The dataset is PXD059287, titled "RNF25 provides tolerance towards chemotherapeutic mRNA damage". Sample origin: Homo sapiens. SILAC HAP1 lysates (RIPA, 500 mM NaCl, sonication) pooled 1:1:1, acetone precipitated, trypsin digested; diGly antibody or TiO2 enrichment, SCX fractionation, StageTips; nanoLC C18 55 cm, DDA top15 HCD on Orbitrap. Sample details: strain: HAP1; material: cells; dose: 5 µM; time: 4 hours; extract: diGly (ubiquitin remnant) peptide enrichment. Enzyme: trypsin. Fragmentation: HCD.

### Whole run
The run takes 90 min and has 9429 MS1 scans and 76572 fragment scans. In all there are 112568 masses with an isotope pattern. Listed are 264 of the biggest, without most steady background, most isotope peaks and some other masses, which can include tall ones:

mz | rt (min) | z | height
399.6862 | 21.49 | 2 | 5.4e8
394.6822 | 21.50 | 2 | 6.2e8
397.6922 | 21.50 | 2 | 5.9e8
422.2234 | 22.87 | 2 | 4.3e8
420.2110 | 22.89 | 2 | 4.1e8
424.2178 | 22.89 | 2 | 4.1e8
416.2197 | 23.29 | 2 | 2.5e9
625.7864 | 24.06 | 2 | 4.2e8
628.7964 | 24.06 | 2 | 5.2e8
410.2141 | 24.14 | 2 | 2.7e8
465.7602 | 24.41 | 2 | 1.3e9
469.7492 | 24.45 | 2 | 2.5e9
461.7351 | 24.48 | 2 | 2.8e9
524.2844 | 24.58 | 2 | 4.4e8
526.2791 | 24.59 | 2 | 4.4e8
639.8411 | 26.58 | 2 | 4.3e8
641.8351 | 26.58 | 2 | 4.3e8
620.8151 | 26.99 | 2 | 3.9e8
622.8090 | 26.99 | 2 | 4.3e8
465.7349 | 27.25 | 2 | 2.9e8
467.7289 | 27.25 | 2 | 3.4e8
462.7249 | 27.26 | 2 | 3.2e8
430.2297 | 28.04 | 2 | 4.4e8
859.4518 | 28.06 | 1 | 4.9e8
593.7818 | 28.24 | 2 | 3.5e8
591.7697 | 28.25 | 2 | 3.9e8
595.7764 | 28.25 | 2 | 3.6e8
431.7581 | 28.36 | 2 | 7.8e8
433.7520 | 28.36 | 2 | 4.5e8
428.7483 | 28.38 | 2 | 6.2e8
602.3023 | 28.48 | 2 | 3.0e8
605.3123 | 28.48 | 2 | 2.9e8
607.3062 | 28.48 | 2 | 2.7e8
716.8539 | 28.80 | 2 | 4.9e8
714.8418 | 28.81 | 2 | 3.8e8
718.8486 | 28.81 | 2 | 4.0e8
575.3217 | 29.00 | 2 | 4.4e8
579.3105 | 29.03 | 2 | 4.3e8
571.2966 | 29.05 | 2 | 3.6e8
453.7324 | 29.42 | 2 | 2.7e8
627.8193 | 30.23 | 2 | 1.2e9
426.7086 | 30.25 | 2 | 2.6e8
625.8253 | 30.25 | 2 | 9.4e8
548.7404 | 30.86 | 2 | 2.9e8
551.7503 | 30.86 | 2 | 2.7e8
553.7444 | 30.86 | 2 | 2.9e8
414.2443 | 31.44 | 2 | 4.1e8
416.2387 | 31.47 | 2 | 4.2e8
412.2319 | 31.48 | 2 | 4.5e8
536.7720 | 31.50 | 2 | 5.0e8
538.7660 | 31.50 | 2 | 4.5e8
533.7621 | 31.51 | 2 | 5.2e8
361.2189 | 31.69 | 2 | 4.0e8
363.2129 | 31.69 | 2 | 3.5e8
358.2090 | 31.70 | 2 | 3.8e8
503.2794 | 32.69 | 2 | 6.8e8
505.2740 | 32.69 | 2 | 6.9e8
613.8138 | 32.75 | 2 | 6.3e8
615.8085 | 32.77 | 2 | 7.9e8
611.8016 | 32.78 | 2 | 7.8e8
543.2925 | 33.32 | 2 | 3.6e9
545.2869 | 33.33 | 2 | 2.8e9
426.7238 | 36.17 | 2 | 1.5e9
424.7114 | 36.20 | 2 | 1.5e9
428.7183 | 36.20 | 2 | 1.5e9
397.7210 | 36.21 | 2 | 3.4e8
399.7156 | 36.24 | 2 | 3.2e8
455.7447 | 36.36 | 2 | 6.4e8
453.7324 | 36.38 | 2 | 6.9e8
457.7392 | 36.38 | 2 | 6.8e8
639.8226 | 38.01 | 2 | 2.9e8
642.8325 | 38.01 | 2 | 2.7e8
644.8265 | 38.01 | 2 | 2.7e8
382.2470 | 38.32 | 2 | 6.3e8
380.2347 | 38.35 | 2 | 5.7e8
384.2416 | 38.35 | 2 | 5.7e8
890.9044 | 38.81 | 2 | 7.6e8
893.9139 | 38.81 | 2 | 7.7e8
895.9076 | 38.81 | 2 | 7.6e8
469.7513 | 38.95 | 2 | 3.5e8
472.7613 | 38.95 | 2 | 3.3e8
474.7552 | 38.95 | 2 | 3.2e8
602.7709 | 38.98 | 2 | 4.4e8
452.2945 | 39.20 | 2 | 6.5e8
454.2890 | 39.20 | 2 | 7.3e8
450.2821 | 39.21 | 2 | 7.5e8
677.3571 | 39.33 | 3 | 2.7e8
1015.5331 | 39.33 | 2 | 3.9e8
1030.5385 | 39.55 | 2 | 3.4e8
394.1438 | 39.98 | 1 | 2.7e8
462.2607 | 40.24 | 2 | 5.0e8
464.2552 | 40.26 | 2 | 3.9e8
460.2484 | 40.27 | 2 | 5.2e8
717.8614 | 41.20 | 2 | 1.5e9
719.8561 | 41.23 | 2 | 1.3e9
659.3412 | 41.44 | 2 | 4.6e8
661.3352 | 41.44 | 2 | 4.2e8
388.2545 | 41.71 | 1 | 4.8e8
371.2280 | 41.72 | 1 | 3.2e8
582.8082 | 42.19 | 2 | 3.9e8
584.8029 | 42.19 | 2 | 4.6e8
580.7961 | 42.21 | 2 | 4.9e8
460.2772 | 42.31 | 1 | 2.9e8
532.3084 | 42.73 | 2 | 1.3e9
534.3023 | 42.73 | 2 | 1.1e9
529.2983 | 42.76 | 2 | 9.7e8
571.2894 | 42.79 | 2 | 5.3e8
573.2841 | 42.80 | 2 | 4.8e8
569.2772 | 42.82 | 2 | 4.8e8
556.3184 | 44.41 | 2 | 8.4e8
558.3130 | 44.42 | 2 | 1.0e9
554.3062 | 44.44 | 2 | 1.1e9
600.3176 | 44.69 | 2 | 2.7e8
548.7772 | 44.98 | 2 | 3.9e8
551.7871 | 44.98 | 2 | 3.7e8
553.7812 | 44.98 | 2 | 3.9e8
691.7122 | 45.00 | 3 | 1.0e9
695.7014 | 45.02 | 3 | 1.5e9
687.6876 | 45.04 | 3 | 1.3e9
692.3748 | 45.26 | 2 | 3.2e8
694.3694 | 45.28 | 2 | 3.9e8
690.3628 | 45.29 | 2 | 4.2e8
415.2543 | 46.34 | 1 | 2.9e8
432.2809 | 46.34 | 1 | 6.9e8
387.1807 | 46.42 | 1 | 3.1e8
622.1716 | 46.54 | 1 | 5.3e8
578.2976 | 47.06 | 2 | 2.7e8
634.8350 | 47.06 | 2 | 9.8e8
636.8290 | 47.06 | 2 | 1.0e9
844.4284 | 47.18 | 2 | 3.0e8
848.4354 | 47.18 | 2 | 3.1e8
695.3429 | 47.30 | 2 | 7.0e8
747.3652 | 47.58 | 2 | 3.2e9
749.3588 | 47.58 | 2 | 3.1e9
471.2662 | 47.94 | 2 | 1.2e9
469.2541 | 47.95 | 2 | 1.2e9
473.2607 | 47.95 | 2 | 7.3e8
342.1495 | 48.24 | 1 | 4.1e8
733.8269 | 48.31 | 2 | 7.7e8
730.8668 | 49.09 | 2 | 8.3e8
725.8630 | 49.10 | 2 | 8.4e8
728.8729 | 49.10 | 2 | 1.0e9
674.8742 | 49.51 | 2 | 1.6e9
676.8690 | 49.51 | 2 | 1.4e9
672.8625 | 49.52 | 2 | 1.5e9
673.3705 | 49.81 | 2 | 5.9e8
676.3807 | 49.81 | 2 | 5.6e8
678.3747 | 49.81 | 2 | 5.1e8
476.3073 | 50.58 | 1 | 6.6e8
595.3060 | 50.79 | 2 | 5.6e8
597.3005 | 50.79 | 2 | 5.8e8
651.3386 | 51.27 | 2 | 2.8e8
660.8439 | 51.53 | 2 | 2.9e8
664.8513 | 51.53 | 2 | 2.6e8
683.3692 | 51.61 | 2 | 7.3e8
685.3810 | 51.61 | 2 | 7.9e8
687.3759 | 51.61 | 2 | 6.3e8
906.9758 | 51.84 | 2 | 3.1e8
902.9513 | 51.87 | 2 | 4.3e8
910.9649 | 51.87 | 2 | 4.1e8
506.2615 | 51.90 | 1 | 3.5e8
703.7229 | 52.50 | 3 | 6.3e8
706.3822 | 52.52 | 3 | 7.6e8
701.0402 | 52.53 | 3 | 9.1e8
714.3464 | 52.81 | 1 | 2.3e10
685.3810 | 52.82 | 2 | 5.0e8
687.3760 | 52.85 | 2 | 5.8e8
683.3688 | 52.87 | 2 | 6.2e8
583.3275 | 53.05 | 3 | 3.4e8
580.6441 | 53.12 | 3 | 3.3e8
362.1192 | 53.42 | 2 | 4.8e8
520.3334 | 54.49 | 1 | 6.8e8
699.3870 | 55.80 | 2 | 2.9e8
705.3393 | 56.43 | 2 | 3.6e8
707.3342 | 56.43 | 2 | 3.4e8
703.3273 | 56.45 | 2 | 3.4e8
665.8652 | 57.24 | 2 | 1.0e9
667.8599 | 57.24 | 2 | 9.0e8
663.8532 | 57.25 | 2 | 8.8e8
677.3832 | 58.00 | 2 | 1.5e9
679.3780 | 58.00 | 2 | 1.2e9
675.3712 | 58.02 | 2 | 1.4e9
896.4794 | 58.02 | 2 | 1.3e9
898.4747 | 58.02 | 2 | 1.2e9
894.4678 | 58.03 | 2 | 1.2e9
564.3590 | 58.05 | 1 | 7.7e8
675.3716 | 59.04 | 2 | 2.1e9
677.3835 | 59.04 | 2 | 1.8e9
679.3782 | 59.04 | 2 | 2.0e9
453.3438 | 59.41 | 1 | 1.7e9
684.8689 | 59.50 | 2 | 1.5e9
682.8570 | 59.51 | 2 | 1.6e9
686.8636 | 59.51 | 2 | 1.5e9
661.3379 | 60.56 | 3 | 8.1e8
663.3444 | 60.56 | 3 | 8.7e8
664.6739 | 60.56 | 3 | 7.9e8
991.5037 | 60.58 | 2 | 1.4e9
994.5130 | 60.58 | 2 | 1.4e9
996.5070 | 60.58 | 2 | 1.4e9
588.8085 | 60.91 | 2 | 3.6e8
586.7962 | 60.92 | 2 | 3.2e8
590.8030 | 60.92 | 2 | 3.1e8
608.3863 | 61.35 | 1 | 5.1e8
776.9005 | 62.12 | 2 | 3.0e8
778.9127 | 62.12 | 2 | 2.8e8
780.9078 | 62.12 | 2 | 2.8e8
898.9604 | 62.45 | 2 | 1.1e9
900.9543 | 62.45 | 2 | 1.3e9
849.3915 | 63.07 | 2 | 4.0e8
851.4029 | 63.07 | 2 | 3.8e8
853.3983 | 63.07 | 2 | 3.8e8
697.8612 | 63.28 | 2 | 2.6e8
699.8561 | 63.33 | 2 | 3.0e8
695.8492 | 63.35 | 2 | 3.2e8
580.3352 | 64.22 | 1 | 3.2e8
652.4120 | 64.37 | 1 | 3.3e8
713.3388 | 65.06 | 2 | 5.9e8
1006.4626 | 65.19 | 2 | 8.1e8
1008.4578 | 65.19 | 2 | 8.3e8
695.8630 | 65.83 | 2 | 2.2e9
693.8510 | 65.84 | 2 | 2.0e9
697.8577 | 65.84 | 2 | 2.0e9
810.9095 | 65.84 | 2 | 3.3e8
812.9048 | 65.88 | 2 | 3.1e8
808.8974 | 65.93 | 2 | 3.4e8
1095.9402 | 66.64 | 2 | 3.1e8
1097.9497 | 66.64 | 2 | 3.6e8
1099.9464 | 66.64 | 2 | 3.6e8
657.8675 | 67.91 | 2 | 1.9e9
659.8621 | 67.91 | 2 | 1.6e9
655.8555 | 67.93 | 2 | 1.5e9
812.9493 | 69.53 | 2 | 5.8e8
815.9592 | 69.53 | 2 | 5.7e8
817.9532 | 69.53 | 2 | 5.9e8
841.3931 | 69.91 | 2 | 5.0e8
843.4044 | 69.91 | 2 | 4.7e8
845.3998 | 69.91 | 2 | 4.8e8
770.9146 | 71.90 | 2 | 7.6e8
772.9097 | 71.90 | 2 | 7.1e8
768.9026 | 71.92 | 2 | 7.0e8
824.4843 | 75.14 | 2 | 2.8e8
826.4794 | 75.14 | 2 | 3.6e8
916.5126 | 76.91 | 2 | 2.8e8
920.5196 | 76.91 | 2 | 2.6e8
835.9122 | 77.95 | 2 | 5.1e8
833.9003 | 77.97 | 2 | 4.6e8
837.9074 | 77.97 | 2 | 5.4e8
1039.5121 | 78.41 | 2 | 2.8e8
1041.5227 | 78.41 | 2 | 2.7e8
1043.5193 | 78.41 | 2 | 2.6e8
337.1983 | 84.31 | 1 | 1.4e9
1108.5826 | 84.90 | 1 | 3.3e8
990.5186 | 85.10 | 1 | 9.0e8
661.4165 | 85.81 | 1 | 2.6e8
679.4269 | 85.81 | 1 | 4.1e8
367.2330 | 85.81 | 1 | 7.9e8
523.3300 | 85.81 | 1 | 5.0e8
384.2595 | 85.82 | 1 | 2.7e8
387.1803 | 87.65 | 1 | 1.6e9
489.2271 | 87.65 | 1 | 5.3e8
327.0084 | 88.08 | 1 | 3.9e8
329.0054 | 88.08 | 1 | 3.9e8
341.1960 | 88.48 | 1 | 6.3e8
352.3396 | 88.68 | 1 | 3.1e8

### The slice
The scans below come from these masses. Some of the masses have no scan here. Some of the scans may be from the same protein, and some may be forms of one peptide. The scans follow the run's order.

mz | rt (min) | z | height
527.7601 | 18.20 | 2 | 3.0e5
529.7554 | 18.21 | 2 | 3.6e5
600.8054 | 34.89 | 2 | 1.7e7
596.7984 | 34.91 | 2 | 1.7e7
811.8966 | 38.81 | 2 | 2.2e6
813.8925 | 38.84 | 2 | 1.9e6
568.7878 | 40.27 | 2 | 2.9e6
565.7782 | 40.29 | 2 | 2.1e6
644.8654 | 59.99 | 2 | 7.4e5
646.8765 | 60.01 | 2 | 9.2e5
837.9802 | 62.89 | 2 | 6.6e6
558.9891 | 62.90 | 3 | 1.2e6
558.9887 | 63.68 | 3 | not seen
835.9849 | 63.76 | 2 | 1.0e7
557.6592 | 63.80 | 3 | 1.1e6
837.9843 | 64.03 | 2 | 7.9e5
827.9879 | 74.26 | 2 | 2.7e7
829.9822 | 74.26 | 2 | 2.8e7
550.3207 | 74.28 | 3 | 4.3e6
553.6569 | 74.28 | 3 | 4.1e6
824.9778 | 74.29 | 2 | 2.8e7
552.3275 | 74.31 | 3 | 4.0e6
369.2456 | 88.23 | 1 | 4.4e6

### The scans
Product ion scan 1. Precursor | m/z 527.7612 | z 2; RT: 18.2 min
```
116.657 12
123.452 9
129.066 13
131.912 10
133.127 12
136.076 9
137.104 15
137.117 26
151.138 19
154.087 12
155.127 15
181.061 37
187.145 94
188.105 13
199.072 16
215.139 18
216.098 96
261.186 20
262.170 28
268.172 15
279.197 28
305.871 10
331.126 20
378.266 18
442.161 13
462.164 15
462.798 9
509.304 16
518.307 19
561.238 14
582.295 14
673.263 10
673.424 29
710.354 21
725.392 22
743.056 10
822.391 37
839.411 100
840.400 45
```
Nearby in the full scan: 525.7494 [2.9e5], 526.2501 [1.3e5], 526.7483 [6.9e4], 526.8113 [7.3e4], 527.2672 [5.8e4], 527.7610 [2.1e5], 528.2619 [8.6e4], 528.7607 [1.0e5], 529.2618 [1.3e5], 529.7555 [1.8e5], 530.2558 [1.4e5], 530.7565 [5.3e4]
Marked peaks:
mz,ion
151.138,y1+
279.197,y2+
378.266,y3+
509.304,y4+
725.392,y6+
839.411,y7+
216.098,b2+
133.127,y1-H2O+
261.186,y2-H2O+
262.170,y2-NH3+
822.391,y7-NH3+
199.072,b2-NH3+
188.105,a2+
331.126,int. NTD
462.164,int. NTDM
Likeliest peptide: SQNTDMVQK(+4) 99%
Source protein: Clathrin interactor 1 (CLINT1, Q14677)

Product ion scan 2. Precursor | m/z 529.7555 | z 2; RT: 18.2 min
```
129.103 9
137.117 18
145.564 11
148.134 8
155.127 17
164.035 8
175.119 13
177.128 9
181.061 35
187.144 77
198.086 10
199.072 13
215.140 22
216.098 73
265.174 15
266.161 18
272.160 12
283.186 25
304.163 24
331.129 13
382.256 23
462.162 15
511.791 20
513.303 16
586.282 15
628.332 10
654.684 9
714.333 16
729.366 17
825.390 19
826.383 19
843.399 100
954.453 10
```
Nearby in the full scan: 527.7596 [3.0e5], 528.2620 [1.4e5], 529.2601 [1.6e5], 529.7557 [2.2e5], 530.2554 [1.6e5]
Against scan 1, this peptide measures about 3.99 Da heavier. Shared peaks include that scan's b2+. Moved by the same mass: that scan's y1+ to 155.127, y2+ to 283.186, y3+ to 382.256, y4+ to 513.303, y6+ to 729.366.
Marked peaks:
mz,ion
155.127,y1+
283.186,y2+
382.256,y3+
513.303,y4+
628.332,y5+
729.366,y6+
843.399,y7+
216.098,b2+
137.117,y1-H2O+
265.174,y2-H2O+
266.161,y2-NH3+
825.390,y7-H2O+
826.383,y7-NH3+
954.453,y8-NH3+
198.086,b2-H2O+
199.072,b2-NH3+
Likeliest peptide: SQNTDMVQK(+8) 99%
Source protein: Clathrin interactor 1 (CLINT1, Q14677)

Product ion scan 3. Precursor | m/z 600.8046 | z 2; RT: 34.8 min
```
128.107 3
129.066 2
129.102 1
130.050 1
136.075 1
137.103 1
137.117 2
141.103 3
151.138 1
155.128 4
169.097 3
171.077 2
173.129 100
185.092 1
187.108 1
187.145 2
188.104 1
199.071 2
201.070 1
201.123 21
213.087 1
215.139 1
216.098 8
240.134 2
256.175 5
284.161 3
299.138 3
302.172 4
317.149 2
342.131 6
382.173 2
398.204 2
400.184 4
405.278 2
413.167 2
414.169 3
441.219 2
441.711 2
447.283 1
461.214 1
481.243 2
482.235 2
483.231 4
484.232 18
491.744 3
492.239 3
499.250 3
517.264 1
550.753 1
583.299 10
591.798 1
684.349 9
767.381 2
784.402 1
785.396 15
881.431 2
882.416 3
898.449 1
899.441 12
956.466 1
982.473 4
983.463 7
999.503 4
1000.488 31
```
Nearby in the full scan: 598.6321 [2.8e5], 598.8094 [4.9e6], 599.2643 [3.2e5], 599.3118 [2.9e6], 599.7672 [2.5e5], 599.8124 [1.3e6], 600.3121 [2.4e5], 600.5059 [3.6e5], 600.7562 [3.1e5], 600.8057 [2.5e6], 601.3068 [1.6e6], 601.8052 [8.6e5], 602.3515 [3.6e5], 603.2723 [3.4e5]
Marked peaks:
mz,ion
155.128,y1+
256.175,y2+
484.232,y3+
583.299,y4+
684.349,y5+
785.396,y6+
899.441,y7+
1000.488,y8+
201.123,b2+
302.172,b3+
517.264,b5+
137.117,y1-H2O+
767.381,y6-H2O+
881.431,y7-H2O+
882.416,y7-NH3+
441.219,y7-H2O++
441.711,y7-NH3++
982.473,y8-H2O+
983.463,y8-NH3+
491.744,y8-H2O++
492.239,y8-NH3++
284.161,b3-H2O+
398.204,b4-H2O+
499.250,b5-H2O+
173.129,a2+
591.798,p-H2O++
187.145,int. IT-CO
188.104,int. TN-CO
215.139,int. IT
216.098,int. TN
Likeliest peptide: SITNTTVC[+125.0477]TK[+8.0142] 90%
Source protein: Splicing factor 1 (SF1, Q15637)

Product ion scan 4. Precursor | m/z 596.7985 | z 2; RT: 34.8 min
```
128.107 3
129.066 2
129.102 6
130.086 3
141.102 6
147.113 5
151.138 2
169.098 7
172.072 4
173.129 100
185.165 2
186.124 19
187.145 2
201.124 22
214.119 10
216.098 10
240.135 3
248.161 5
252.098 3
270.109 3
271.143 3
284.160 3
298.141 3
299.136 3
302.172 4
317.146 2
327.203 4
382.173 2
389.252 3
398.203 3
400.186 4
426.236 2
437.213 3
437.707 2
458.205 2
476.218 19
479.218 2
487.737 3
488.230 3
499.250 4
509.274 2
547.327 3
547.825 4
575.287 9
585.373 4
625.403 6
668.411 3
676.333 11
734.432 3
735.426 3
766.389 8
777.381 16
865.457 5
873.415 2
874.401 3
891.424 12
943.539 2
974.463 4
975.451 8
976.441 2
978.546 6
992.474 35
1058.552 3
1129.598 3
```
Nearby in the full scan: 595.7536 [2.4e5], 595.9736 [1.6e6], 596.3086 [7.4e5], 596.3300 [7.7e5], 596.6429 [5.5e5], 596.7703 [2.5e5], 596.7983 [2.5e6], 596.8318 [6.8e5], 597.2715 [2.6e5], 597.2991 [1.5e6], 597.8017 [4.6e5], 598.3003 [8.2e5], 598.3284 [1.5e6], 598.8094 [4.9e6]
Compared with scan 3, the neutral mass is about 8.01 Da lighter. Recurring here: scan 3's b2+ and b3+. Shifted by that mass: that scan's y1+ to 147.113, y2+ to 248.161, y3+ to 476.218, y4+ to 575.287, y5+ to 676.333.
Marked peaks:
mz,ion
147.113,y1+
248.161,y2+
476.218,y3+
575.287,y4+
676.333,y5+
777.381,y6+
891.424,y7+
992.474,y8+
201.124,b2+
302.172,b3+
129.102,y1-H2O+
130.086,y1-NH3+
458.205,y3-H2O+
873.415,y7-H2O+
874.401,y7-NH3+
437.213,y7-H2O++
437.707,y7-NH3++
974.463,y8-H2O+
975.451,y8-NH3+
487.737,y8-H2O++
488.230,y8-NH3++
284.160,b3-H2O+
398.203,b4-H2O+
499.250,b5-H2O+
173.129,a2+
216.098,int. TN
299.136,int. TNT-H2O
317.146,int. TNT
Likeliest peptide: SITNTTVC[+125.0477]TK 90%
Source protein: Splicing factor 1 (SF1, Q15637)

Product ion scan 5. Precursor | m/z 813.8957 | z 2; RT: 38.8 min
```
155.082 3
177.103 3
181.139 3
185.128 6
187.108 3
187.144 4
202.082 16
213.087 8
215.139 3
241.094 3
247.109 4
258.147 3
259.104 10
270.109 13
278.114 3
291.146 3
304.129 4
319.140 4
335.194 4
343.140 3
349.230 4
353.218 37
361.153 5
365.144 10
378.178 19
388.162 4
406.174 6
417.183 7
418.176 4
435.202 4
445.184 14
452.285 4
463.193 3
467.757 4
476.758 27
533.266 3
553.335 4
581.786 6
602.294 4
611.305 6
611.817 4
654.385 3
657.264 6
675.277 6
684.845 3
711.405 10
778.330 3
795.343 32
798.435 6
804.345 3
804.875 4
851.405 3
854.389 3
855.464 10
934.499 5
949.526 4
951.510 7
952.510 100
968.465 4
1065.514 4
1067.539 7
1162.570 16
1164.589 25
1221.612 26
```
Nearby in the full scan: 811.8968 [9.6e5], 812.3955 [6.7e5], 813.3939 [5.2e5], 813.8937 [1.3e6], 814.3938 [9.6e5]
Marked peaks:
mz,ion
185.128,y1+
353.218,y3+
452.285,y4+
553.335,y5+
654.385,y6+
711.405,y7+
798.435,y8+
855.464,y9+
952.510,y10+
476.758,y10++
1067.539,y11+
1164.589,y12+
1221.612,y13+
611.305,y13++
684.845,y14++
202.082,b3+
259.104,b4+
406.174,b5+
463.193,b6+
675.277,b8+
934.499,y10-H2O+
467.757,y10-H2O++
241.094,b4-H2O+
388.162,b5-H2O+
445.184,b6-H2O+
657.264,b8-H2O+
378.178,a5+
435.202,a6+
155.082,int. GP
213.087,int. PD
270.109,int. GPD
319.140,int. GGGF
Likeliest peptide: SGGGFGPDPGSGTTVPAR(+10) 99%
Source protein: Sentrin-specific protease 3 (SENP3, Q9H4L4)

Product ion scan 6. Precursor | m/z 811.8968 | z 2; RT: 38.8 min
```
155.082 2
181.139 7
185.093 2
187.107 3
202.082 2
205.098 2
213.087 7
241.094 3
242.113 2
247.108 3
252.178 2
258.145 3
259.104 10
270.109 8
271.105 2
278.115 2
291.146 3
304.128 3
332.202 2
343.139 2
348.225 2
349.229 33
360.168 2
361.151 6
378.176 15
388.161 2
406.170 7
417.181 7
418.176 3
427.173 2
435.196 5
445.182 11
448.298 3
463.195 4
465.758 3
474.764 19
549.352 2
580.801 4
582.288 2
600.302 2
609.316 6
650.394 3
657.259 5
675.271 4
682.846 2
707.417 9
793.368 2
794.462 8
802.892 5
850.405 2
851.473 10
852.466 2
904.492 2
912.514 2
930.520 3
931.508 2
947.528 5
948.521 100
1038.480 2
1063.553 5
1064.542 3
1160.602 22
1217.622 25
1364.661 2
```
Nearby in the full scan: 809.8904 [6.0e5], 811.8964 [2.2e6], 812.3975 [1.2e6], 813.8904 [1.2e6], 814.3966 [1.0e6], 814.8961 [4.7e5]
Relative to scan 5, the neutral mass is about 4.00 Da lighter. Shared peaks include that scan's b3+, b4+, b5+, b6+ and b8+. Moved by the same mass: scan 5's y3+ to 349.229, y4+ to 448.298, y6+ to 650.394, y7+ to 707.417, y9+ to 851.473.
Marked peaks:
mz,ion
181.139,y1+
252.178,y2+
349.229,y3+
448.298,y4+
549.352,y5+
650.394,y6+
707.417,y7+
851.473,y9+
948.521,y10+
474.764,y10++
1063.553,y11+
1160.602,y12+
580.801,y12++
1217.622,y13+
609.316,y13++
682.846,y14++
202.082,b3+
259.104,b4+
406.170,b5+
463.195,b6+
675.271,b8+
332.202,y3-NH3+
930.520,y10-H2O+
465.758,y10-H2O++
241.094,b4-H2O+
388.161,b5-H2O+
445.182,b6-H2O+
657.259,b8-H2O+
378.176,a5+
435.196,a6+
802.892,p-H2O++
155.082,int. GP
185.093,int. PD-CO
205.098,int. GF
213.087,int. PD
242.113,int. PGS
270.109,int. GPD
417.181,int. FGPD
Likeliest peptide: SGGGFGPDPGSGTTVPAR(+6) 99%
Source protein: Sentrin-specific protease 3 (SENP3, Q9H4L4)

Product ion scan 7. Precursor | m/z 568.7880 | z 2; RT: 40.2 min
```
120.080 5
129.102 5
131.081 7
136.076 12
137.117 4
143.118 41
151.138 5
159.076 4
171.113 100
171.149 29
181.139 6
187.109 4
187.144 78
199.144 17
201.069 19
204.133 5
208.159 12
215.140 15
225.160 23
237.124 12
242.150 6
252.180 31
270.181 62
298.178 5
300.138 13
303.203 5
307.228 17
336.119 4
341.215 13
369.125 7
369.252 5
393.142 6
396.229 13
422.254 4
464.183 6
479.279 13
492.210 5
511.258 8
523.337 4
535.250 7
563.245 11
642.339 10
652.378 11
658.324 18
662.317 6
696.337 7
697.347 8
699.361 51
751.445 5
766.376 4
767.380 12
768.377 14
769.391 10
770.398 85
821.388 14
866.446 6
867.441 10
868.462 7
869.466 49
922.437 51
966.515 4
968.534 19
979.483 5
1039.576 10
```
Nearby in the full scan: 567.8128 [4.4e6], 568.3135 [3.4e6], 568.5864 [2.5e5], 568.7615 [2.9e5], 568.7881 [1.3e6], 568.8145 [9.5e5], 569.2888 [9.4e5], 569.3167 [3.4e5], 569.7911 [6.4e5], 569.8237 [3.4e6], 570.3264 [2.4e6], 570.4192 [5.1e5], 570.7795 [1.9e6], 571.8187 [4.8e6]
Marked peaks:
mz,ion
181.139,y1+
396.229,y3+
511.258,y4+
658.324,y5+
821.388,y6+
922.437,y7+
215.140,b2+
298.178,b3-H2O+
187.144,a2+
120.080,immonium F
136.076,immonium Y
Likeliest peptide: TITYFDSQR(+6) 99%
Source protein: Sentrin-specific protease 3 (SENP3, Q9H4L4)

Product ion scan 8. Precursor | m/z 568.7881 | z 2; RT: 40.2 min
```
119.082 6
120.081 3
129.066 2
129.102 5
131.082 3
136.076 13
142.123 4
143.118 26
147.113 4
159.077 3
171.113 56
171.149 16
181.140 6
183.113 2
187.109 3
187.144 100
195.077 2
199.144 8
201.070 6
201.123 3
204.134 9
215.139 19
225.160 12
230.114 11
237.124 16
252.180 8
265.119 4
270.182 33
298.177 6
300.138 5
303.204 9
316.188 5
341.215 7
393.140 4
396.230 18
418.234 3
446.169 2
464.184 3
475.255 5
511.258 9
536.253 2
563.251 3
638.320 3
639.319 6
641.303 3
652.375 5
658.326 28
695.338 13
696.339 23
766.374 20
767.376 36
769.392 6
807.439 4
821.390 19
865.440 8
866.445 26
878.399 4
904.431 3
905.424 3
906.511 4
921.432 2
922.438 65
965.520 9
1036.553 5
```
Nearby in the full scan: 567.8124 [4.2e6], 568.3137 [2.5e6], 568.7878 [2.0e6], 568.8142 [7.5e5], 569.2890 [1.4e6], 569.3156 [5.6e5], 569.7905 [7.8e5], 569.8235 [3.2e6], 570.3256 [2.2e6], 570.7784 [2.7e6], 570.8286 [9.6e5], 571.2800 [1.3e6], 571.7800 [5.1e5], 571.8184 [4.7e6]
Same precursor as scan 7 and at about the same time. Shared peaks include scan 7's b2+, y1+, y3+, y4+, y5+, y6+ and y7+.
Marked peaks:
mz,ion
181.140,y1+
396.230,y3+
511.258,y4+
658.326,y5+
821.390,y6+
922.438,y7+
215.139,b2+
316.188,b3+
641.303,y5-NH3+
904.431,y7-H2O+
298.177,b3-H2O+
187.144,a2+
120.081,immonium F
136.076,immonium Y
Likeliest peptide: TITYFDSQR(+6) 99%
Source protein: Sentrin-specific protease 3 (SENP3, Q9H4L4)

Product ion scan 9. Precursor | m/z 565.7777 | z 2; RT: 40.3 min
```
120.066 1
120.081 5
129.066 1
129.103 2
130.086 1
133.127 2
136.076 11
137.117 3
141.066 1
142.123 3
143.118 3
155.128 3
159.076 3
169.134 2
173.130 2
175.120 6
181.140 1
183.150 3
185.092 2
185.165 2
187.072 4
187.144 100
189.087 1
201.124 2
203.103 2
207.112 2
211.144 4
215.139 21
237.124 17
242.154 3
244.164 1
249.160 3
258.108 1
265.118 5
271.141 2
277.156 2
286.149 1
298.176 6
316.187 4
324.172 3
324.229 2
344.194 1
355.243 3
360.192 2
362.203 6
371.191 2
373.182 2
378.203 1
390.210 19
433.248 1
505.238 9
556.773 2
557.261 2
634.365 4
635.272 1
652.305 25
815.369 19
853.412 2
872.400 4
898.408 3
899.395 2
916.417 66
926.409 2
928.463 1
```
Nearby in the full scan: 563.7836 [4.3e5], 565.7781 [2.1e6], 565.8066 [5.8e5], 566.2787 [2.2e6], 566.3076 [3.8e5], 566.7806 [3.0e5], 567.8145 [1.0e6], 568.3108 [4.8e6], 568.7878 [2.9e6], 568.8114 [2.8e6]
Compared with scan 7, the neutral mass is about 6.02 Da lighter. Recurring here: that scan's b2+. Moved by the same mass: scan 7's y1+ to 175.120, y3+ to 390.210, y4+ to 505.238, y5+ to 652.305, y6+ to 815.369.
Marked peaks:
mz,ion
175.120,y1+
390.210,y3+
505.238,y4+
652.305,y5+
815.369,y6+
916.417,y7+
215.139,b2+
316.187,b3+
286.149,y2-NH3+
373.182,y3-NH3+
898.408,y7-H2O+
899.395,y7-NH3+
298.176,b3-H2O+
187.144,a2+
556.773,p-H2O++
557.261,p-NH3++
237.124,int. TY-CO
265.118,int. TY
360.192,int. ITY-H2O
378.203,int. ITY
120.081,immonium F
136.076,immonium Y
Likeliest peptide: TITYFDSQR 99%
Source protein: Sentrin-specific protease 3 (SENP3, Q9H4L4)

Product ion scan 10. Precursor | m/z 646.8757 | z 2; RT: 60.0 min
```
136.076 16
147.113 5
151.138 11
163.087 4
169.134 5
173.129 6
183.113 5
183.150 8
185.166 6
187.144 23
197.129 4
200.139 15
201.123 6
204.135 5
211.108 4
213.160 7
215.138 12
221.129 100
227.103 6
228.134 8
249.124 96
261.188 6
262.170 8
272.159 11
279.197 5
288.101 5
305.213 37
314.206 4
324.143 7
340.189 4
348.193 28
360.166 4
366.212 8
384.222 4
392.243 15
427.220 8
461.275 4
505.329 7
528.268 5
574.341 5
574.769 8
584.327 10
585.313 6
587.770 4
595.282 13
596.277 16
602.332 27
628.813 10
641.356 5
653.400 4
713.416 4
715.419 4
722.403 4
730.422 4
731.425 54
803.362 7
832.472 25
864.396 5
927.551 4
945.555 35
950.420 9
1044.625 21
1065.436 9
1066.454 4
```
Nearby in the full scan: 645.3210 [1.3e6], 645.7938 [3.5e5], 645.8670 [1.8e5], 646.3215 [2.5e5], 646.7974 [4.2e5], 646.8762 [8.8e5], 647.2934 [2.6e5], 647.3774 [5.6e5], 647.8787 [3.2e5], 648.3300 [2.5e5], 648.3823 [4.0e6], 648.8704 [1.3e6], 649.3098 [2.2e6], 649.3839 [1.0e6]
Marked peaks:
mz,ion
151.138,y1+
305.213,y3+
392.243,y4+
505.329,y5+
731.425,y7+
366.212,y7++
832.472,y8+
945.555,y9+
1044.625,y10+
249.124,b2+
348.193,b3+
461.275,b4+
713.416,y7-H2O+
927.551,y9-H2O+
221.129,a2+
173.129,int. LS-CO
183.113,int. LS-H2O
185.166,int. VL-CO
187.144,int. LT-CO
197.129,int. LT-H2O
201.123,int. LS
213.160,int. VL
215.138,int. LT
227.103,int. PE
314.206,int. VLT
340.189,int. PEL
427.220,int. PELS
Likeliest peptide: TFVLTPELSPGK(+4) 99%
Source protein: Mdm2-binding protein (MTBP, Q96DY7)

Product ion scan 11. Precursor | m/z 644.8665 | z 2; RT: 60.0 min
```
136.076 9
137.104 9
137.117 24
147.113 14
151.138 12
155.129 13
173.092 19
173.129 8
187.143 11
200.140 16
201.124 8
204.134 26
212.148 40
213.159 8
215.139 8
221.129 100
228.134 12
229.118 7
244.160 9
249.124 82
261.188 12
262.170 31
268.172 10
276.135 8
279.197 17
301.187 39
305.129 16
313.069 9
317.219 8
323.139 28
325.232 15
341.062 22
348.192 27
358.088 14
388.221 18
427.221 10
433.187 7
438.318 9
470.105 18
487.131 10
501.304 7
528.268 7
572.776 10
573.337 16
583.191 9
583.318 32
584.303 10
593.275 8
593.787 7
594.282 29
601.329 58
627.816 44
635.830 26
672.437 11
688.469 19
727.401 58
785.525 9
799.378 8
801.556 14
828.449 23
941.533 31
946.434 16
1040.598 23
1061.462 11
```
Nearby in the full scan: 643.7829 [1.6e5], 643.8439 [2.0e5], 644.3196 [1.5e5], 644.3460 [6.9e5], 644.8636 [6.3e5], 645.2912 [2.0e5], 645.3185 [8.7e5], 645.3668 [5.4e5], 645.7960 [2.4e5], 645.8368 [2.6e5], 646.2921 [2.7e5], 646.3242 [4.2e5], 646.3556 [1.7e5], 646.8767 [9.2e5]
Relative to scan 10, this peptide measures about 4.02 Da lighter. Shared peaks include that scan's b2+ and b3+. Shifted by that mass: that scan's y3+ to 301.187, y4+ to 388.221, y5+ to 501.304, y7+ to 727.401, y8+ to 828.449.
Marked peaks:
mz,ion
147.113,y1+
204.134,y2+
301.187,y3+
388.221,y4+
501.304,y5+
727.401,y7+
828.449,y8+
941.533,y9+
1040.598,y10+
249.124,b2+
348.192,b3+
221.129,a2+
427.221,int. PELS
Likeliest peptide: TFVLTPELSPGK 90%
Source protein: Mdm2-binding protein (MTBP, Q96DY7)

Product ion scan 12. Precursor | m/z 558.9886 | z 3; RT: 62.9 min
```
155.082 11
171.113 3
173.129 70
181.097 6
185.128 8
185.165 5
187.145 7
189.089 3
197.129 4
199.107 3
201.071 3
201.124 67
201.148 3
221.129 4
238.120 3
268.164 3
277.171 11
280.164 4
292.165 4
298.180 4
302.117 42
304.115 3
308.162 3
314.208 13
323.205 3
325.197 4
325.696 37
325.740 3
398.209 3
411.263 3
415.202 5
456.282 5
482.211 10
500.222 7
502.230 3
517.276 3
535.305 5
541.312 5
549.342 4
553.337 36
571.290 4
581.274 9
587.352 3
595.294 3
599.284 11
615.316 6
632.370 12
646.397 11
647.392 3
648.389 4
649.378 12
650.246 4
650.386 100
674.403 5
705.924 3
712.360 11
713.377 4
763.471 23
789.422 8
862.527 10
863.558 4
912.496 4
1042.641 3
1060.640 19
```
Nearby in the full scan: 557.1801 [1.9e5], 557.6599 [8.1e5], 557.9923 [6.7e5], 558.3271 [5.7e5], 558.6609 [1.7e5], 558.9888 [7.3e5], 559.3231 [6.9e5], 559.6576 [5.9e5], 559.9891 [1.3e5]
Marked peaks:
mz,ion
185.128,y1+
456.282,y4+
553.337,y5+
277.171,y5++
650.386,y6+
325.696,y6++
763.471,y7+
862.527,y8+
1060.640,y10+
201.124,b2+
314.208,b3+
411.263,b4+
615.316,b6+
912.496,b9+
268.164,y2-H2O+
632.370,y6-H2O+
1042.641,y10-H2O+
173.129,a2+
155.082,int. PG
171.113,int. GL
181.097,int. PT-H2O
199.107,int. PT
302.117,int. PGM(ox)
415.202,int. IPGM(ox)
599.284,int. PGM(ox)PTV
Likeliest peptide: TVIPGM(ox)PTVIPPGLTR(+10) 98%
Source protein: Splicing factor 1 (SF1, Q15637)

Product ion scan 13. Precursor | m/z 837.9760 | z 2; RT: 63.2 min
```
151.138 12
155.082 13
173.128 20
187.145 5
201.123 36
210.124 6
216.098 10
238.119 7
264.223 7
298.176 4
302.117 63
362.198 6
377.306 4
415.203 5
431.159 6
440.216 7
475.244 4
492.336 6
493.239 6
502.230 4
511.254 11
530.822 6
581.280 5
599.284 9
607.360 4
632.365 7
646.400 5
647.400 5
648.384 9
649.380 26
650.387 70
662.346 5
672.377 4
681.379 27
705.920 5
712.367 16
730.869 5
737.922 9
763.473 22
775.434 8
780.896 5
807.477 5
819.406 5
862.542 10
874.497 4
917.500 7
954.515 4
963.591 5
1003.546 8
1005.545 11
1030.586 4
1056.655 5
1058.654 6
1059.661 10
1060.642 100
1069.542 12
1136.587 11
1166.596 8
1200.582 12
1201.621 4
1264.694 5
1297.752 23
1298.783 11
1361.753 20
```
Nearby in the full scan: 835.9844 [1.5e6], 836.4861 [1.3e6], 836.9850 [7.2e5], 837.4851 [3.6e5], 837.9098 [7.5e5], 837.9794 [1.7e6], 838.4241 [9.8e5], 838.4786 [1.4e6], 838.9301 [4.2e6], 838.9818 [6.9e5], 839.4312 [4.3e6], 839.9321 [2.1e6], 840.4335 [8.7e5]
The same neutral mass as scan 12, at another charge and at about the same time. The peaks in common include that scan's b2+, y6+, y7+, y8+ and y10+.
Marked peaks:
mz,ion
650.387,y6+
763.473,y7+
862.542,y8+
963.591,y9+
1060.642,y10+
530.822,y10++
1264.694,y12+
1361.753,y13+
681.379,y13++
737.922,y14++
201.123,b2+
712.367,b7+
1297.752,y13-CH4SO+
649.380,y13-CH4SO++
672.377,y13-H2O++
705.920,y14-CH4SO++
173.128,a2+
155.082,int. PG
298.176,int. PTV
302.117,int. PGM(ox)
415.203,int. IPGM(ox)
599.284,int. PGM(ox)PTV
Likeliest peptide: TVIPGM(ox)PTVIPPGLTR(+10) 99%
Source protein: Splicing factor 1 (SF1, Q15637)

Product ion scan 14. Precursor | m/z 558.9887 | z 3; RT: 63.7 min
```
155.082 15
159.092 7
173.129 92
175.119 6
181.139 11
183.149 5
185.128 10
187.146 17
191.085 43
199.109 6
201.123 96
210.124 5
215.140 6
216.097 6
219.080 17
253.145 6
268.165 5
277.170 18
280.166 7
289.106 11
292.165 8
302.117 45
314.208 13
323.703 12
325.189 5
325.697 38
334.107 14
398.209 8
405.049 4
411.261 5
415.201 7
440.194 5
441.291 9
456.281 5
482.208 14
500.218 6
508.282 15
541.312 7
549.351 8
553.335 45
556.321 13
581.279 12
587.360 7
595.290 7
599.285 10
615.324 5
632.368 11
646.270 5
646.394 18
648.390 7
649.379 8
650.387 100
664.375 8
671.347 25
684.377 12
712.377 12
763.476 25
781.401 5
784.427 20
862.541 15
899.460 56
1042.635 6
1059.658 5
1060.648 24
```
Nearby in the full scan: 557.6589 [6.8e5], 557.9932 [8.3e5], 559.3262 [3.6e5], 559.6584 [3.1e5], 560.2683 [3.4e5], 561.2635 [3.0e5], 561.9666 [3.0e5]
The same precursor as scan 12. The peaks in common include scan 12's y4+, y5+, y5++, y6+, y6++, y7+, y8+ and y10+.
Marked peaks:
mz,ion
185.128,y1+
456.281,y4+
553.335,y5+
277.170,y5++
650.387,y6+
325.697,y6++
763.476,y7+
862.541,y8+
1060.648,y10+
201.123,b2+
314.208,b3+
411.261,b4+
615.324,b6+
712.377,b7+
268.165,y2-H2O+
1042.635,y10-H2O+
173.129,a2+
684.377,a7+
155.082,int. PG
187.146,int. LT-CO
199.109,int. PT
215.140,int. LT
302.117,int. PGM(ox)
415.201,int. IPGM(ox)
500.218,int. PGM(ox)PT
599.285,int. PGM(ox)PTV
Likeliest peptide: TVIPGM(ox)PTVIPPGLTR(+10) 95%
Source protein: Splicing factor 1 (SF1, Q15637)

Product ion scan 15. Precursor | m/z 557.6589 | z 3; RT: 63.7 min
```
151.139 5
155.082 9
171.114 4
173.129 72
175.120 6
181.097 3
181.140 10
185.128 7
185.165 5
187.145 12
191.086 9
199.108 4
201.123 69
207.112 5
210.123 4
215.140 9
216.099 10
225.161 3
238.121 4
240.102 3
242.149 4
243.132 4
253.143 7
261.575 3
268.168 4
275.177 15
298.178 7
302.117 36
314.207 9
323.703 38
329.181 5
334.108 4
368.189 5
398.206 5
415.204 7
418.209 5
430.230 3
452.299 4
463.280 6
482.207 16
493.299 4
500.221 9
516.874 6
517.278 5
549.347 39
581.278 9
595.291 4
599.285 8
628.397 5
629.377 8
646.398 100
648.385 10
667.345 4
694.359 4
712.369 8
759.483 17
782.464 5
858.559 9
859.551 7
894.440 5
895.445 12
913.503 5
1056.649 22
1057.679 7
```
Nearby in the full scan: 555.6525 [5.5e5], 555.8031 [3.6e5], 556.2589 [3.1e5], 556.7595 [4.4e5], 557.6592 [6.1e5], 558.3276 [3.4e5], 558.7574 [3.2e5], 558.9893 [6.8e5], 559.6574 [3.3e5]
Against scan 13, this peptide measures about 3.98 Da lighter. Recurring here: that scan's b2+ and b7+. Moved by the same mass: that scan's y6+ to 646.398, y7+ to 759.483, y8+ to 858.559, y10+ to 1056.649.
Marked peaks:
mz,ion
181.140,y1+
452.299,y4+
549.347,y5+
275.177,y5++
646.398,y6+
323.703,y6++
759.483,y7+
858.559,y8+
1056.649,y10+
201.123,b2+
314.207,b3+
712.369,b7+
629.377,y6-NH3+
694.359,b7-H2O+
173.129,a2+
155.082,int. PG
171.114,int. GL
181.097,int. PT-H2O
187.145,int. LT-CO
199.108,int. PT
215.140,int. LT
268.168,int. IPG
298.178,int. PTV
302.117,int. PGM(ox)
415.204,int. IPGM(ox)
500.221,int. PGM(ox)PT
599.285,int. PGM(ox)PTV
Likeliest peptide: TVIPGM(ox)PTVIPPGLTR(+6) 95%; alternatively TVIP(ox)GMPTVIPPGLTR(+6) 5%
The peaks do not settle the modification site.
Source protein: Splicing factor 1 (SF1, Q15637)

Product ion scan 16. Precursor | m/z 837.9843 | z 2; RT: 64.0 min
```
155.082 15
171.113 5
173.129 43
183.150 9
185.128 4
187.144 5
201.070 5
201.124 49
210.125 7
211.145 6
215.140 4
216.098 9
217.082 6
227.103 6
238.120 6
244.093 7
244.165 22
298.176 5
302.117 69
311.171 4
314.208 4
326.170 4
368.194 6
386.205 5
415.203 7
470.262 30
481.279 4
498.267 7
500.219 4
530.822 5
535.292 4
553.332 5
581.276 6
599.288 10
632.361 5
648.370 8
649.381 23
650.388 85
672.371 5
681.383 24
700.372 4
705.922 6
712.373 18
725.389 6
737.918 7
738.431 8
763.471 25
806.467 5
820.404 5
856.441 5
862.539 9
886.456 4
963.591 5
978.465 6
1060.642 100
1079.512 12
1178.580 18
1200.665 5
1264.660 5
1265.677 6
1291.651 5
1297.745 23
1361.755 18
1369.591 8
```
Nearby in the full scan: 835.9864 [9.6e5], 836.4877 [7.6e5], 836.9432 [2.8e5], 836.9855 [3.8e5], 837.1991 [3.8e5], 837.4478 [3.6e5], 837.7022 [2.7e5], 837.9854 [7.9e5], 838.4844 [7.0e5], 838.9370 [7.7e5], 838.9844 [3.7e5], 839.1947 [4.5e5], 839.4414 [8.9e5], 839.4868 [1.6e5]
The same neutral mass as scan 14, at another charge and at about the same time. The peaks in common include that scan's b3+, b7+, y1+, y5+, y6+, y7+, y8+ and y10+.
Marked peaks:
mz,ion
185.128,y1+
553.332,y5+
650.388,y6+
763.471,y7+
862.539,y8+
963.591,y9+
1060.642,y10+
530.822,y10++
1361.755,y13+
681.383,y13++
737.918,y14++
201.124,b2+
314.208,b3+
712.373,b7+
1297.745,y13-CH4SO+
649.381,y13-CH4SO++
672.371,y13-H2O++
705.922,y14-CH4SO++
648.370,b7-CH4SO+
173.129,a2+
155.082,int. PG
171.113,int. GL
183.150,int. IP-CO
187.144,int. LT-CO
211.145,int. IP
215.140,int. LT
298.176,int. PTV
302.117,int. PGM(ox)
415.203,int. IPGM(ox)
500.219,int. PGM(ox)PT
599.288,int. PGM(ox)PTV
Likeliest peptide: TVIPGM(ox)PTVIPPGLTR(+10) 95%
Source protein: Splicing factor 1 (SF1, Q15637)

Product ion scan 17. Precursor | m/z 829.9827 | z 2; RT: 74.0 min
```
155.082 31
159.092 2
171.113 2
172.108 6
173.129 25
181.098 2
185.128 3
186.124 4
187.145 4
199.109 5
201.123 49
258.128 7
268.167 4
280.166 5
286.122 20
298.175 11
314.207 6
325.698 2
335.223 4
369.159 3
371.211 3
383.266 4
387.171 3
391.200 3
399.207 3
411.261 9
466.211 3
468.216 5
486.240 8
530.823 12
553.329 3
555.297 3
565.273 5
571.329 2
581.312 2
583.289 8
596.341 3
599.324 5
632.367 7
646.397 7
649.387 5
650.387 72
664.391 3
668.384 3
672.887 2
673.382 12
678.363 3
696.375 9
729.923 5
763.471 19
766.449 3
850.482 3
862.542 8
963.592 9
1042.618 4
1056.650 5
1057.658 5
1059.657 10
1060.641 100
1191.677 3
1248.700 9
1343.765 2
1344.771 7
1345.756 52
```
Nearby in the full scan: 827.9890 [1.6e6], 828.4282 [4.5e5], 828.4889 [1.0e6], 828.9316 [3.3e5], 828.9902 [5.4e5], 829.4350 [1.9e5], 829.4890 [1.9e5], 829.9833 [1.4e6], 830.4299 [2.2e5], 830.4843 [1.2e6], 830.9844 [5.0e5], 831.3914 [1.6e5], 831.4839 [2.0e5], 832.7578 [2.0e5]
Relative to scan 13, the neutral mass is about 15.99 Da lighter. The peaks in common include scan 13's b2+, y6+, y7+, y8+, y9+, y10+ and y10++. Shifted by that mass, divided by the ion's charge: scan 13's b7+ to 696.375, y12+ to 1248.700, y13+ to 1345.756, y13++ to 673.382, y14++ to 729.923.
Marked peaks:
mz,ion
185.128,y1+
553.329,y5+
650.387,y6+
763.471,y7+
862.542,y8+
963.592,y9+
1060.641,y10+
530.823,y10++
1191.677,y11+
596.341,y11++
1248.700,y12+
1345.756,y13+
673.382,y13++
729.923,y14++
201.123,b2+
314.207,b3+
411.261,b4+
599.324,b6+
696.375,b7+
268.167,y2-H2O+
581.312,b6-H2O+
678.363,b7-H2O+
173.129,a2+
383.266,a4+
571.329,a6+
668.384,a7+
155.082,int. PG
171.113,int. GL
181.098,int. PT-H2O
199.109,int. PT
280.166,int. PTV-H2O
286.122,int. PGM
298.175,int. PTV
387.171,int. GMPT
399.207,int. IPGM
583.289,int. PGMPTV
Likeliest peptide: TVIPGMPTVIPPGLTR(+10) 99%
Source protein: Splicing factor 1 (SF1, Q15637)

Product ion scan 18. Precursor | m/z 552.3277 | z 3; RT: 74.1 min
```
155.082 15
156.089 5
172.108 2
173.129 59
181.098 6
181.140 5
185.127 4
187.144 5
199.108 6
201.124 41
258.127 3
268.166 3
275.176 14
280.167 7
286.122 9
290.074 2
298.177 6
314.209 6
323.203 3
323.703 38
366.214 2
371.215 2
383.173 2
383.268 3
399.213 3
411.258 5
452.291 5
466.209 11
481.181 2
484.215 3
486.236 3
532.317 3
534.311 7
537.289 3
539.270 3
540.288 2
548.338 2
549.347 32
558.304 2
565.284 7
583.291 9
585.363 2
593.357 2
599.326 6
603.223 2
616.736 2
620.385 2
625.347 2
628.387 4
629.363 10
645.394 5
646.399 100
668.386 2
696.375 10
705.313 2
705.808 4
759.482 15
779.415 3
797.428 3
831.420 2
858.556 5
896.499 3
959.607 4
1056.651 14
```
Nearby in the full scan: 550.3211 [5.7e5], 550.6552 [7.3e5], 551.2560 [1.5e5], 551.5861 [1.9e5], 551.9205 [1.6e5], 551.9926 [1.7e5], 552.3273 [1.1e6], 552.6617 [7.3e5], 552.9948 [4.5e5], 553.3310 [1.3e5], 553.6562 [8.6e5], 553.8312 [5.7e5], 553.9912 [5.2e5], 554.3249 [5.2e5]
Against scan 15, the neutral mass is about 15.99 Da lighter. Recurring here: that scan's y4+, y5+, y5++, y6+, y6++, y7+, y8+ and y10+. Moved by the same mass: scan 15's b7+ to 696.375.
Marked peaks:
mz,ion
181.140,y1+
452.291,y4+
549.347,y5+
275.176,y5++
646.399,y6+
323.703,y6++
759.482,y7+
858.556,y8+
959.607,y9+
1056.651,y10+
201.124,b2+
314.209,b3+
411.258,b4+
599.326,b6+
696.375,b7+
797.428,b8+
896.499,b9+
532.317,y5-NH3+
628.387,y6-H2O+
629.363,y6-NH3+
779.415,b8-H2O+
173.129,a2+
383.268,a4+
668.386,a7+
155.082,int. PG
181.098,int. PT-H2O
199.108,int. PT
268.166,int. IPG
280.167,int. PTV-H2O
286.122,int. PGM
298.177,int. PTV
383.173,int. PGMP
583.291,int. PGMPTV
Likeliest peptide: TVIPGMPTVIPPGLTR(+6) 99%
Source protein: Splicing factor 1 (SF1, Q15637)

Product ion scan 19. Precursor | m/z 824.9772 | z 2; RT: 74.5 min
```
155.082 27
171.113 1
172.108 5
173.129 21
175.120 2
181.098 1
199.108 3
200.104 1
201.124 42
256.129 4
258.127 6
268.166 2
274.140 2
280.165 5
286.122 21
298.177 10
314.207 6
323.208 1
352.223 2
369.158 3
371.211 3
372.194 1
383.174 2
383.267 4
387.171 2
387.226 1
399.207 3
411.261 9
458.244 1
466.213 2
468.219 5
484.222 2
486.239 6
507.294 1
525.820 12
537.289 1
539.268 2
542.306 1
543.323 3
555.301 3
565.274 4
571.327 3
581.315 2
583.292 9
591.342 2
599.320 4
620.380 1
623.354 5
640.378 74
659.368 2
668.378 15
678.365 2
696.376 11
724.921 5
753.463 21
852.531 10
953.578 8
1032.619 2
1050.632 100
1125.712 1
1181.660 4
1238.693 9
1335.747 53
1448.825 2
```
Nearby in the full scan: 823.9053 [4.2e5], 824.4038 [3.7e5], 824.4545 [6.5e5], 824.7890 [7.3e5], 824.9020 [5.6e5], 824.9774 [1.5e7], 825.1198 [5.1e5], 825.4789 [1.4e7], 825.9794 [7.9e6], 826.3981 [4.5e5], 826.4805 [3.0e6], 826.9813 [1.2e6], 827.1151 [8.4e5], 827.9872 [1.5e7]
Against scan 18, this peptide measures about 6.02 Da lighter. Shared peaks include that scan's b2+, b3+, b4+, b6+ and b7+. Shifted by that mass: that scan's y1+ to 175.120, y5+ to 543.323, y6+ to 640.378, y7+ to 753.463, y8+ to 852.531.
Marked peaks:
mz,ion
175.120,y1+
543.323,y5+
640.378,y6+
753.463,y7+
852.531,y8+
953.578,y9+
1050.632,y10+
525.820,y10++
591.342,y11++
1238.693,y12+
1335.747,y13+
668.378,y13++
1448.825,y14+
724.921,y14++
201.124,b2+
314.207,b3+
411.261,b4+
599.320,b6+
696.376,b7+
623.354,y6-NH3+
1032.619,y10-H2O+
659.368,y13-H2O++
581.315,b6-H2O+
678.365,b7-H2O+
173.129,a2+
383.267,a4+
571.327,a6+
155.082,int. PG
171.113,int. GL
181.098,int. PT-H2O
199.108,int. PT
268.166,int. IPG
280.165,int. PTV-H2O
286.122,int. PGM
298.177,int. PTV
383.174,int. PGMP
387.171,int. GMPT
399.207,int. IPGM
484.222,int. PGMPT
583.292,int. PGMPTV
Likeliest peptide: TVIPGMPTVIPPGLTR 99%
Source protein: Splicing factor 1 (SF1, Q15637)

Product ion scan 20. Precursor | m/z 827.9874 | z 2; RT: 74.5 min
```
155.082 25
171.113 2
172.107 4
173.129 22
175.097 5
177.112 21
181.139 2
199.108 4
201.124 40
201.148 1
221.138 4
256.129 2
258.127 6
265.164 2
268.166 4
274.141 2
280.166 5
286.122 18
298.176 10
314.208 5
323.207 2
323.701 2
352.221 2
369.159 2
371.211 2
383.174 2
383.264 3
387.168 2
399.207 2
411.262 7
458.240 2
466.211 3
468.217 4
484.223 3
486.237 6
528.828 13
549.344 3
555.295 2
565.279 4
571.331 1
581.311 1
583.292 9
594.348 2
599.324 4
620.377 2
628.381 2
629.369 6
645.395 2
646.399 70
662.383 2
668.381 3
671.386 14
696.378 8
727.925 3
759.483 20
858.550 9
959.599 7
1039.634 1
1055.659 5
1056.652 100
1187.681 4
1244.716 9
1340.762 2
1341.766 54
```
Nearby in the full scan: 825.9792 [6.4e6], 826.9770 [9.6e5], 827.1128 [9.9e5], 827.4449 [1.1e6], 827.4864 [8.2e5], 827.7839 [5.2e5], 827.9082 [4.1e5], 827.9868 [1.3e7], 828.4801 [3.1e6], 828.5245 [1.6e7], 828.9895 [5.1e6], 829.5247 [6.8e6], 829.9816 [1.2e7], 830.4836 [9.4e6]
The same neutral mass as scan 18, in a different charge state and at about the same time. The peaks in common include that scan's b7+, y1+, y5+, y6+, y7+, y8+, y9+ and y10+.
Marked peaks:
mz,ion
181.139,y1+
549.344,y5+
646.399,y6+
759.483,y7+
858.550,y8+
959.599,y9+
1056.652,y10+
528.828,y10++
1187.681,y11+
594.348,y11++
1244.716,y12+
1341.766,y13+
671.386,y13++
727.925,y14++
201.124,b2+
314.208,b3+
411.262,b4+
599.324,b6+
696.378,b7+
265.164,y2-NH3+
628.381,y6-H2O+
629.369,y6-NH3+
1039.634,y10-NH3+
662.383,y13-H2O++
581.311,b6-H2O+
173.129,a2+
383.264,a4+
571.331,a6+
668.381,a7+
155.082,int. PG
171.113,int. GL
199.108,int. PT
268.166,int. IPG
280.166,int. PTV-H2O
286.122,int. PGM
298.176,int. PTV
383.174,int. PGMP
387.168,int. GMPT
399.207,int. IPGM
484.223,int. PGMPT
583.292,int. PGMPTV
Likeliest peptide: TVIPGMPTVIPPGLTR(+6) 99%
Source protein: Splicing factor 1 (SF1, Q15637)

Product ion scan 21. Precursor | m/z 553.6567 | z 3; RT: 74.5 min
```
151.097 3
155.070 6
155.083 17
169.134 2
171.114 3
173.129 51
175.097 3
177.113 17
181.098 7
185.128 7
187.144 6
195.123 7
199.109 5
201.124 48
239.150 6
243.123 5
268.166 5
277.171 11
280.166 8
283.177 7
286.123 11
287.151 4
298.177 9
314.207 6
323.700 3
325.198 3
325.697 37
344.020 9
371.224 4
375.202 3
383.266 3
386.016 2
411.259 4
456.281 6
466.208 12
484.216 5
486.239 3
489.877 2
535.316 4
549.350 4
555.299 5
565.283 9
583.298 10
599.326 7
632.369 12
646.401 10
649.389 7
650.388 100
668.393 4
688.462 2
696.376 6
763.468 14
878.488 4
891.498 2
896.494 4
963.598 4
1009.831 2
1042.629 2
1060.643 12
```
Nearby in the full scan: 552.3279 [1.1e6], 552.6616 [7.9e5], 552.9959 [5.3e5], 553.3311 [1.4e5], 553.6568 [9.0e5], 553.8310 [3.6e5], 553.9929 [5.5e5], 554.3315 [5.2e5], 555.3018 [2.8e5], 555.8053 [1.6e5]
Same neutral mass as scan 17, at another charge. Shared peaks include scan 17's b3+, b4+, b6+, b7+, y1+, y6+, y7+ and y10+.
Marked peaks:
mz,ion
185.128,y1+
456.281,y4+
277.171,y5++
650.388,y6+
325.697,y6++
763.468,y7+
1060.643,y10+
201.124,b2+
314.207,b3+
411.259,b4+
599.326,b6+
696.376,b7+
896.494,b9+
268.166,y2-H2O+
1042.629,y10-H2O+
878.488,b9-H2O+
173.129,a2+
383.266,a4+
155.083,int. PG
171.114,int. GL
181.098,int. PT-H2O
199.109,int. PT
280.166,int. PTV-H2O
286.123,int. PGM
298.177,int. PTV
Likeliest peptide: TVIPGMPTVIPPGLTR(+10) 99%
Source protein: Splicing factor 1 (SF1, Q15637)

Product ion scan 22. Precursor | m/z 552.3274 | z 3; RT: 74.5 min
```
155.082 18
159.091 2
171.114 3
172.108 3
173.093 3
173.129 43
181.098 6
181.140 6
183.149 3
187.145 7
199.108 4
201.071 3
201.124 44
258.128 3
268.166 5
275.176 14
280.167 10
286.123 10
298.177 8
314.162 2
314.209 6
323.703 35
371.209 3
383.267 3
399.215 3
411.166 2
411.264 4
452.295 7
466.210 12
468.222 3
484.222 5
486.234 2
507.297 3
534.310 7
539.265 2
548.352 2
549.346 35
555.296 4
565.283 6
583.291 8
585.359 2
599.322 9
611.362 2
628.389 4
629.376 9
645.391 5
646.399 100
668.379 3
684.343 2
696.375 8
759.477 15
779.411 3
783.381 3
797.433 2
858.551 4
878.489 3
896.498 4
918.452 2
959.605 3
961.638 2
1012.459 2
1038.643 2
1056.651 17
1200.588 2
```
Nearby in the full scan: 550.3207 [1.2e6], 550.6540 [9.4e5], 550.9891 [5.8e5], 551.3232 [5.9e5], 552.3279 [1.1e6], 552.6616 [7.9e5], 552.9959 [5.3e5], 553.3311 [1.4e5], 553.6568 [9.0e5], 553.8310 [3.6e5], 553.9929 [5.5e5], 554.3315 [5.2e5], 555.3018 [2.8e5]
The same neutral mass as scan 20, at another charge and at about the same time. Recurring here: that scan's b7+, y1+, y5+, y6+, y7+, y8+, y9+ and y10+.
Marked peaks:
mz,ion
181.140,y1+
452.295,y4+
549.346,y5+
275.176,y5++
646.399,y6+
323.703,y6++
759.477,y7+
858.551,y8+
959.605,y9+
1056.651,y10+
201.124,b2+
314.209,b3+
411.264,b4+
599.322,b6+
696.375,b7+
797.433,b8+
896.498,b9+
628.389,y6-H2O+
629.376,y6-NH3+
1038.643,y10-H2O+
779.411,b8-H2O+
878.489,b9-H2O+
173.129,a2+
383.267,a4+
668.379,a7+
155.082,int. PG
171.114,int. GL
181.098,int. PT-H2O
199.108,int. PT
268.166,int. IPG
280.167,int. PTV-H2O
286.123,int. PGM
298.177,int. PTV
484.222,int. PGMPT
583.291,int. PGMPTV
Likeliest peptide: TVIPGMPTVIPPGLTR(+6) 99%
Source protein: Splicing factor 1 (SF1, Q15637)

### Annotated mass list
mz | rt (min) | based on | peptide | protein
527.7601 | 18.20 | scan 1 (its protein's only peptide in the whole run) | SQNTDMVQK(+4) | CLINT1 (rests on one peptide)
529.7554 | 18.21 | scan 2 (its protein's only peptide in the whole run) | SQNTDMVQK(+8) | CLINT1 (rests on one peptide)
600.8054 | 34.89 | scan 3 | SITNTTVC[+125.0477]TK[+8.0142] | SF1
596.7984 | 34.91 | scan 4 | SITNTTVC[+125.0477]TK | SF1
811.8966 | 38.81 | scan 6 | SGGGFGPDPGSGTTVPAR(+6) | SENP3
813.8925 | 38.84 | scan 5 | SGGGFGPDPGSGTTVPAR(+10) | SENP3
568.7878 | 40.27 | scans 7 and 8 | TITYFDSQR(+6) | SENP3
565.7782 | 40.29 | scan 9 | TITYFDSQR | SENP3
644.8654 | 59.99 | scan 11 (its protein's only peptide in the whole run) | TFVLTPELSPGK | MTBP (rests on one peptide)
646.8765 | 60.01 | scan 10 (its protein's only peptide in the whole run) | TFVLTPELSPGK(+4) | MTBP (rests on one peptide)
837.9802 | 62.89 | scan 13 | TVIPGM(ox)PTVIPPGLTR(+10) | SF1
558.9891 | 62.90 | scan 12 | TVIPGM(ox)PTVIPPGLTR(+10) | SF1
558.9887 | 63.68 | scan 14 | TVIPGM(ox)PTVIPPGLTR(+10) | SF1
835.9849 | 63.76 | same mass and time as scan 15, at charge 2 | TVIPGM(ox)PTVIPPGLTR(+6) (site uncertain) | SF1
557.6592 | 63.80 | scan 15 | TVIPGM(ox)PTVIPPGLTR(+6) (site uncertain) | SF1
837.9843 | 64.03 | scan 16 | TVIPGM(ox)PTVIPPGLTR(+10) | SF1
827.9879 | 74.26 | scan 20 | TVIPGMPTVIPPGLTR(+6) | SF1
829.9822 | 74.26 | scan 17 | TVIPGMPTVIPPGLTR(+10) | SF1
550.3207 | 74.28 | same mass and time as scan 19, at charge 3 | TVIPGMPTVIPPGLTR | SF1
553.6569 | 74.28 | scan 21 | TVIPGMPTVIPPGLTR(+10) | SF1
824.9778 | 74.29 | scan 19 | TVIPGMPTVIPPGLTR | SF1
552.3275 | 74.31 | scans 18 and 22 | TVIPGMPTVIPPGLTR(+6) | SF1
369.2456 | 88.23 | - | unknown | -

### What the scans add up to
- Scans 3, 4, 12, 13, 14, 15, 16, 17, 18, 19, 20, 21 and 22: 2 peptides of Splicing factor 1 (SF1, Q15637). These scans cover residues 31-46 and 272-281 of its 639 residues.
- Scans 5, 6, 7, 8 and 9: 2 peptides of Sentrin-specific protease 3 (SENP3, Q9H4L4). These scans cover residues 44-61 and 477-485 of its 574 residues.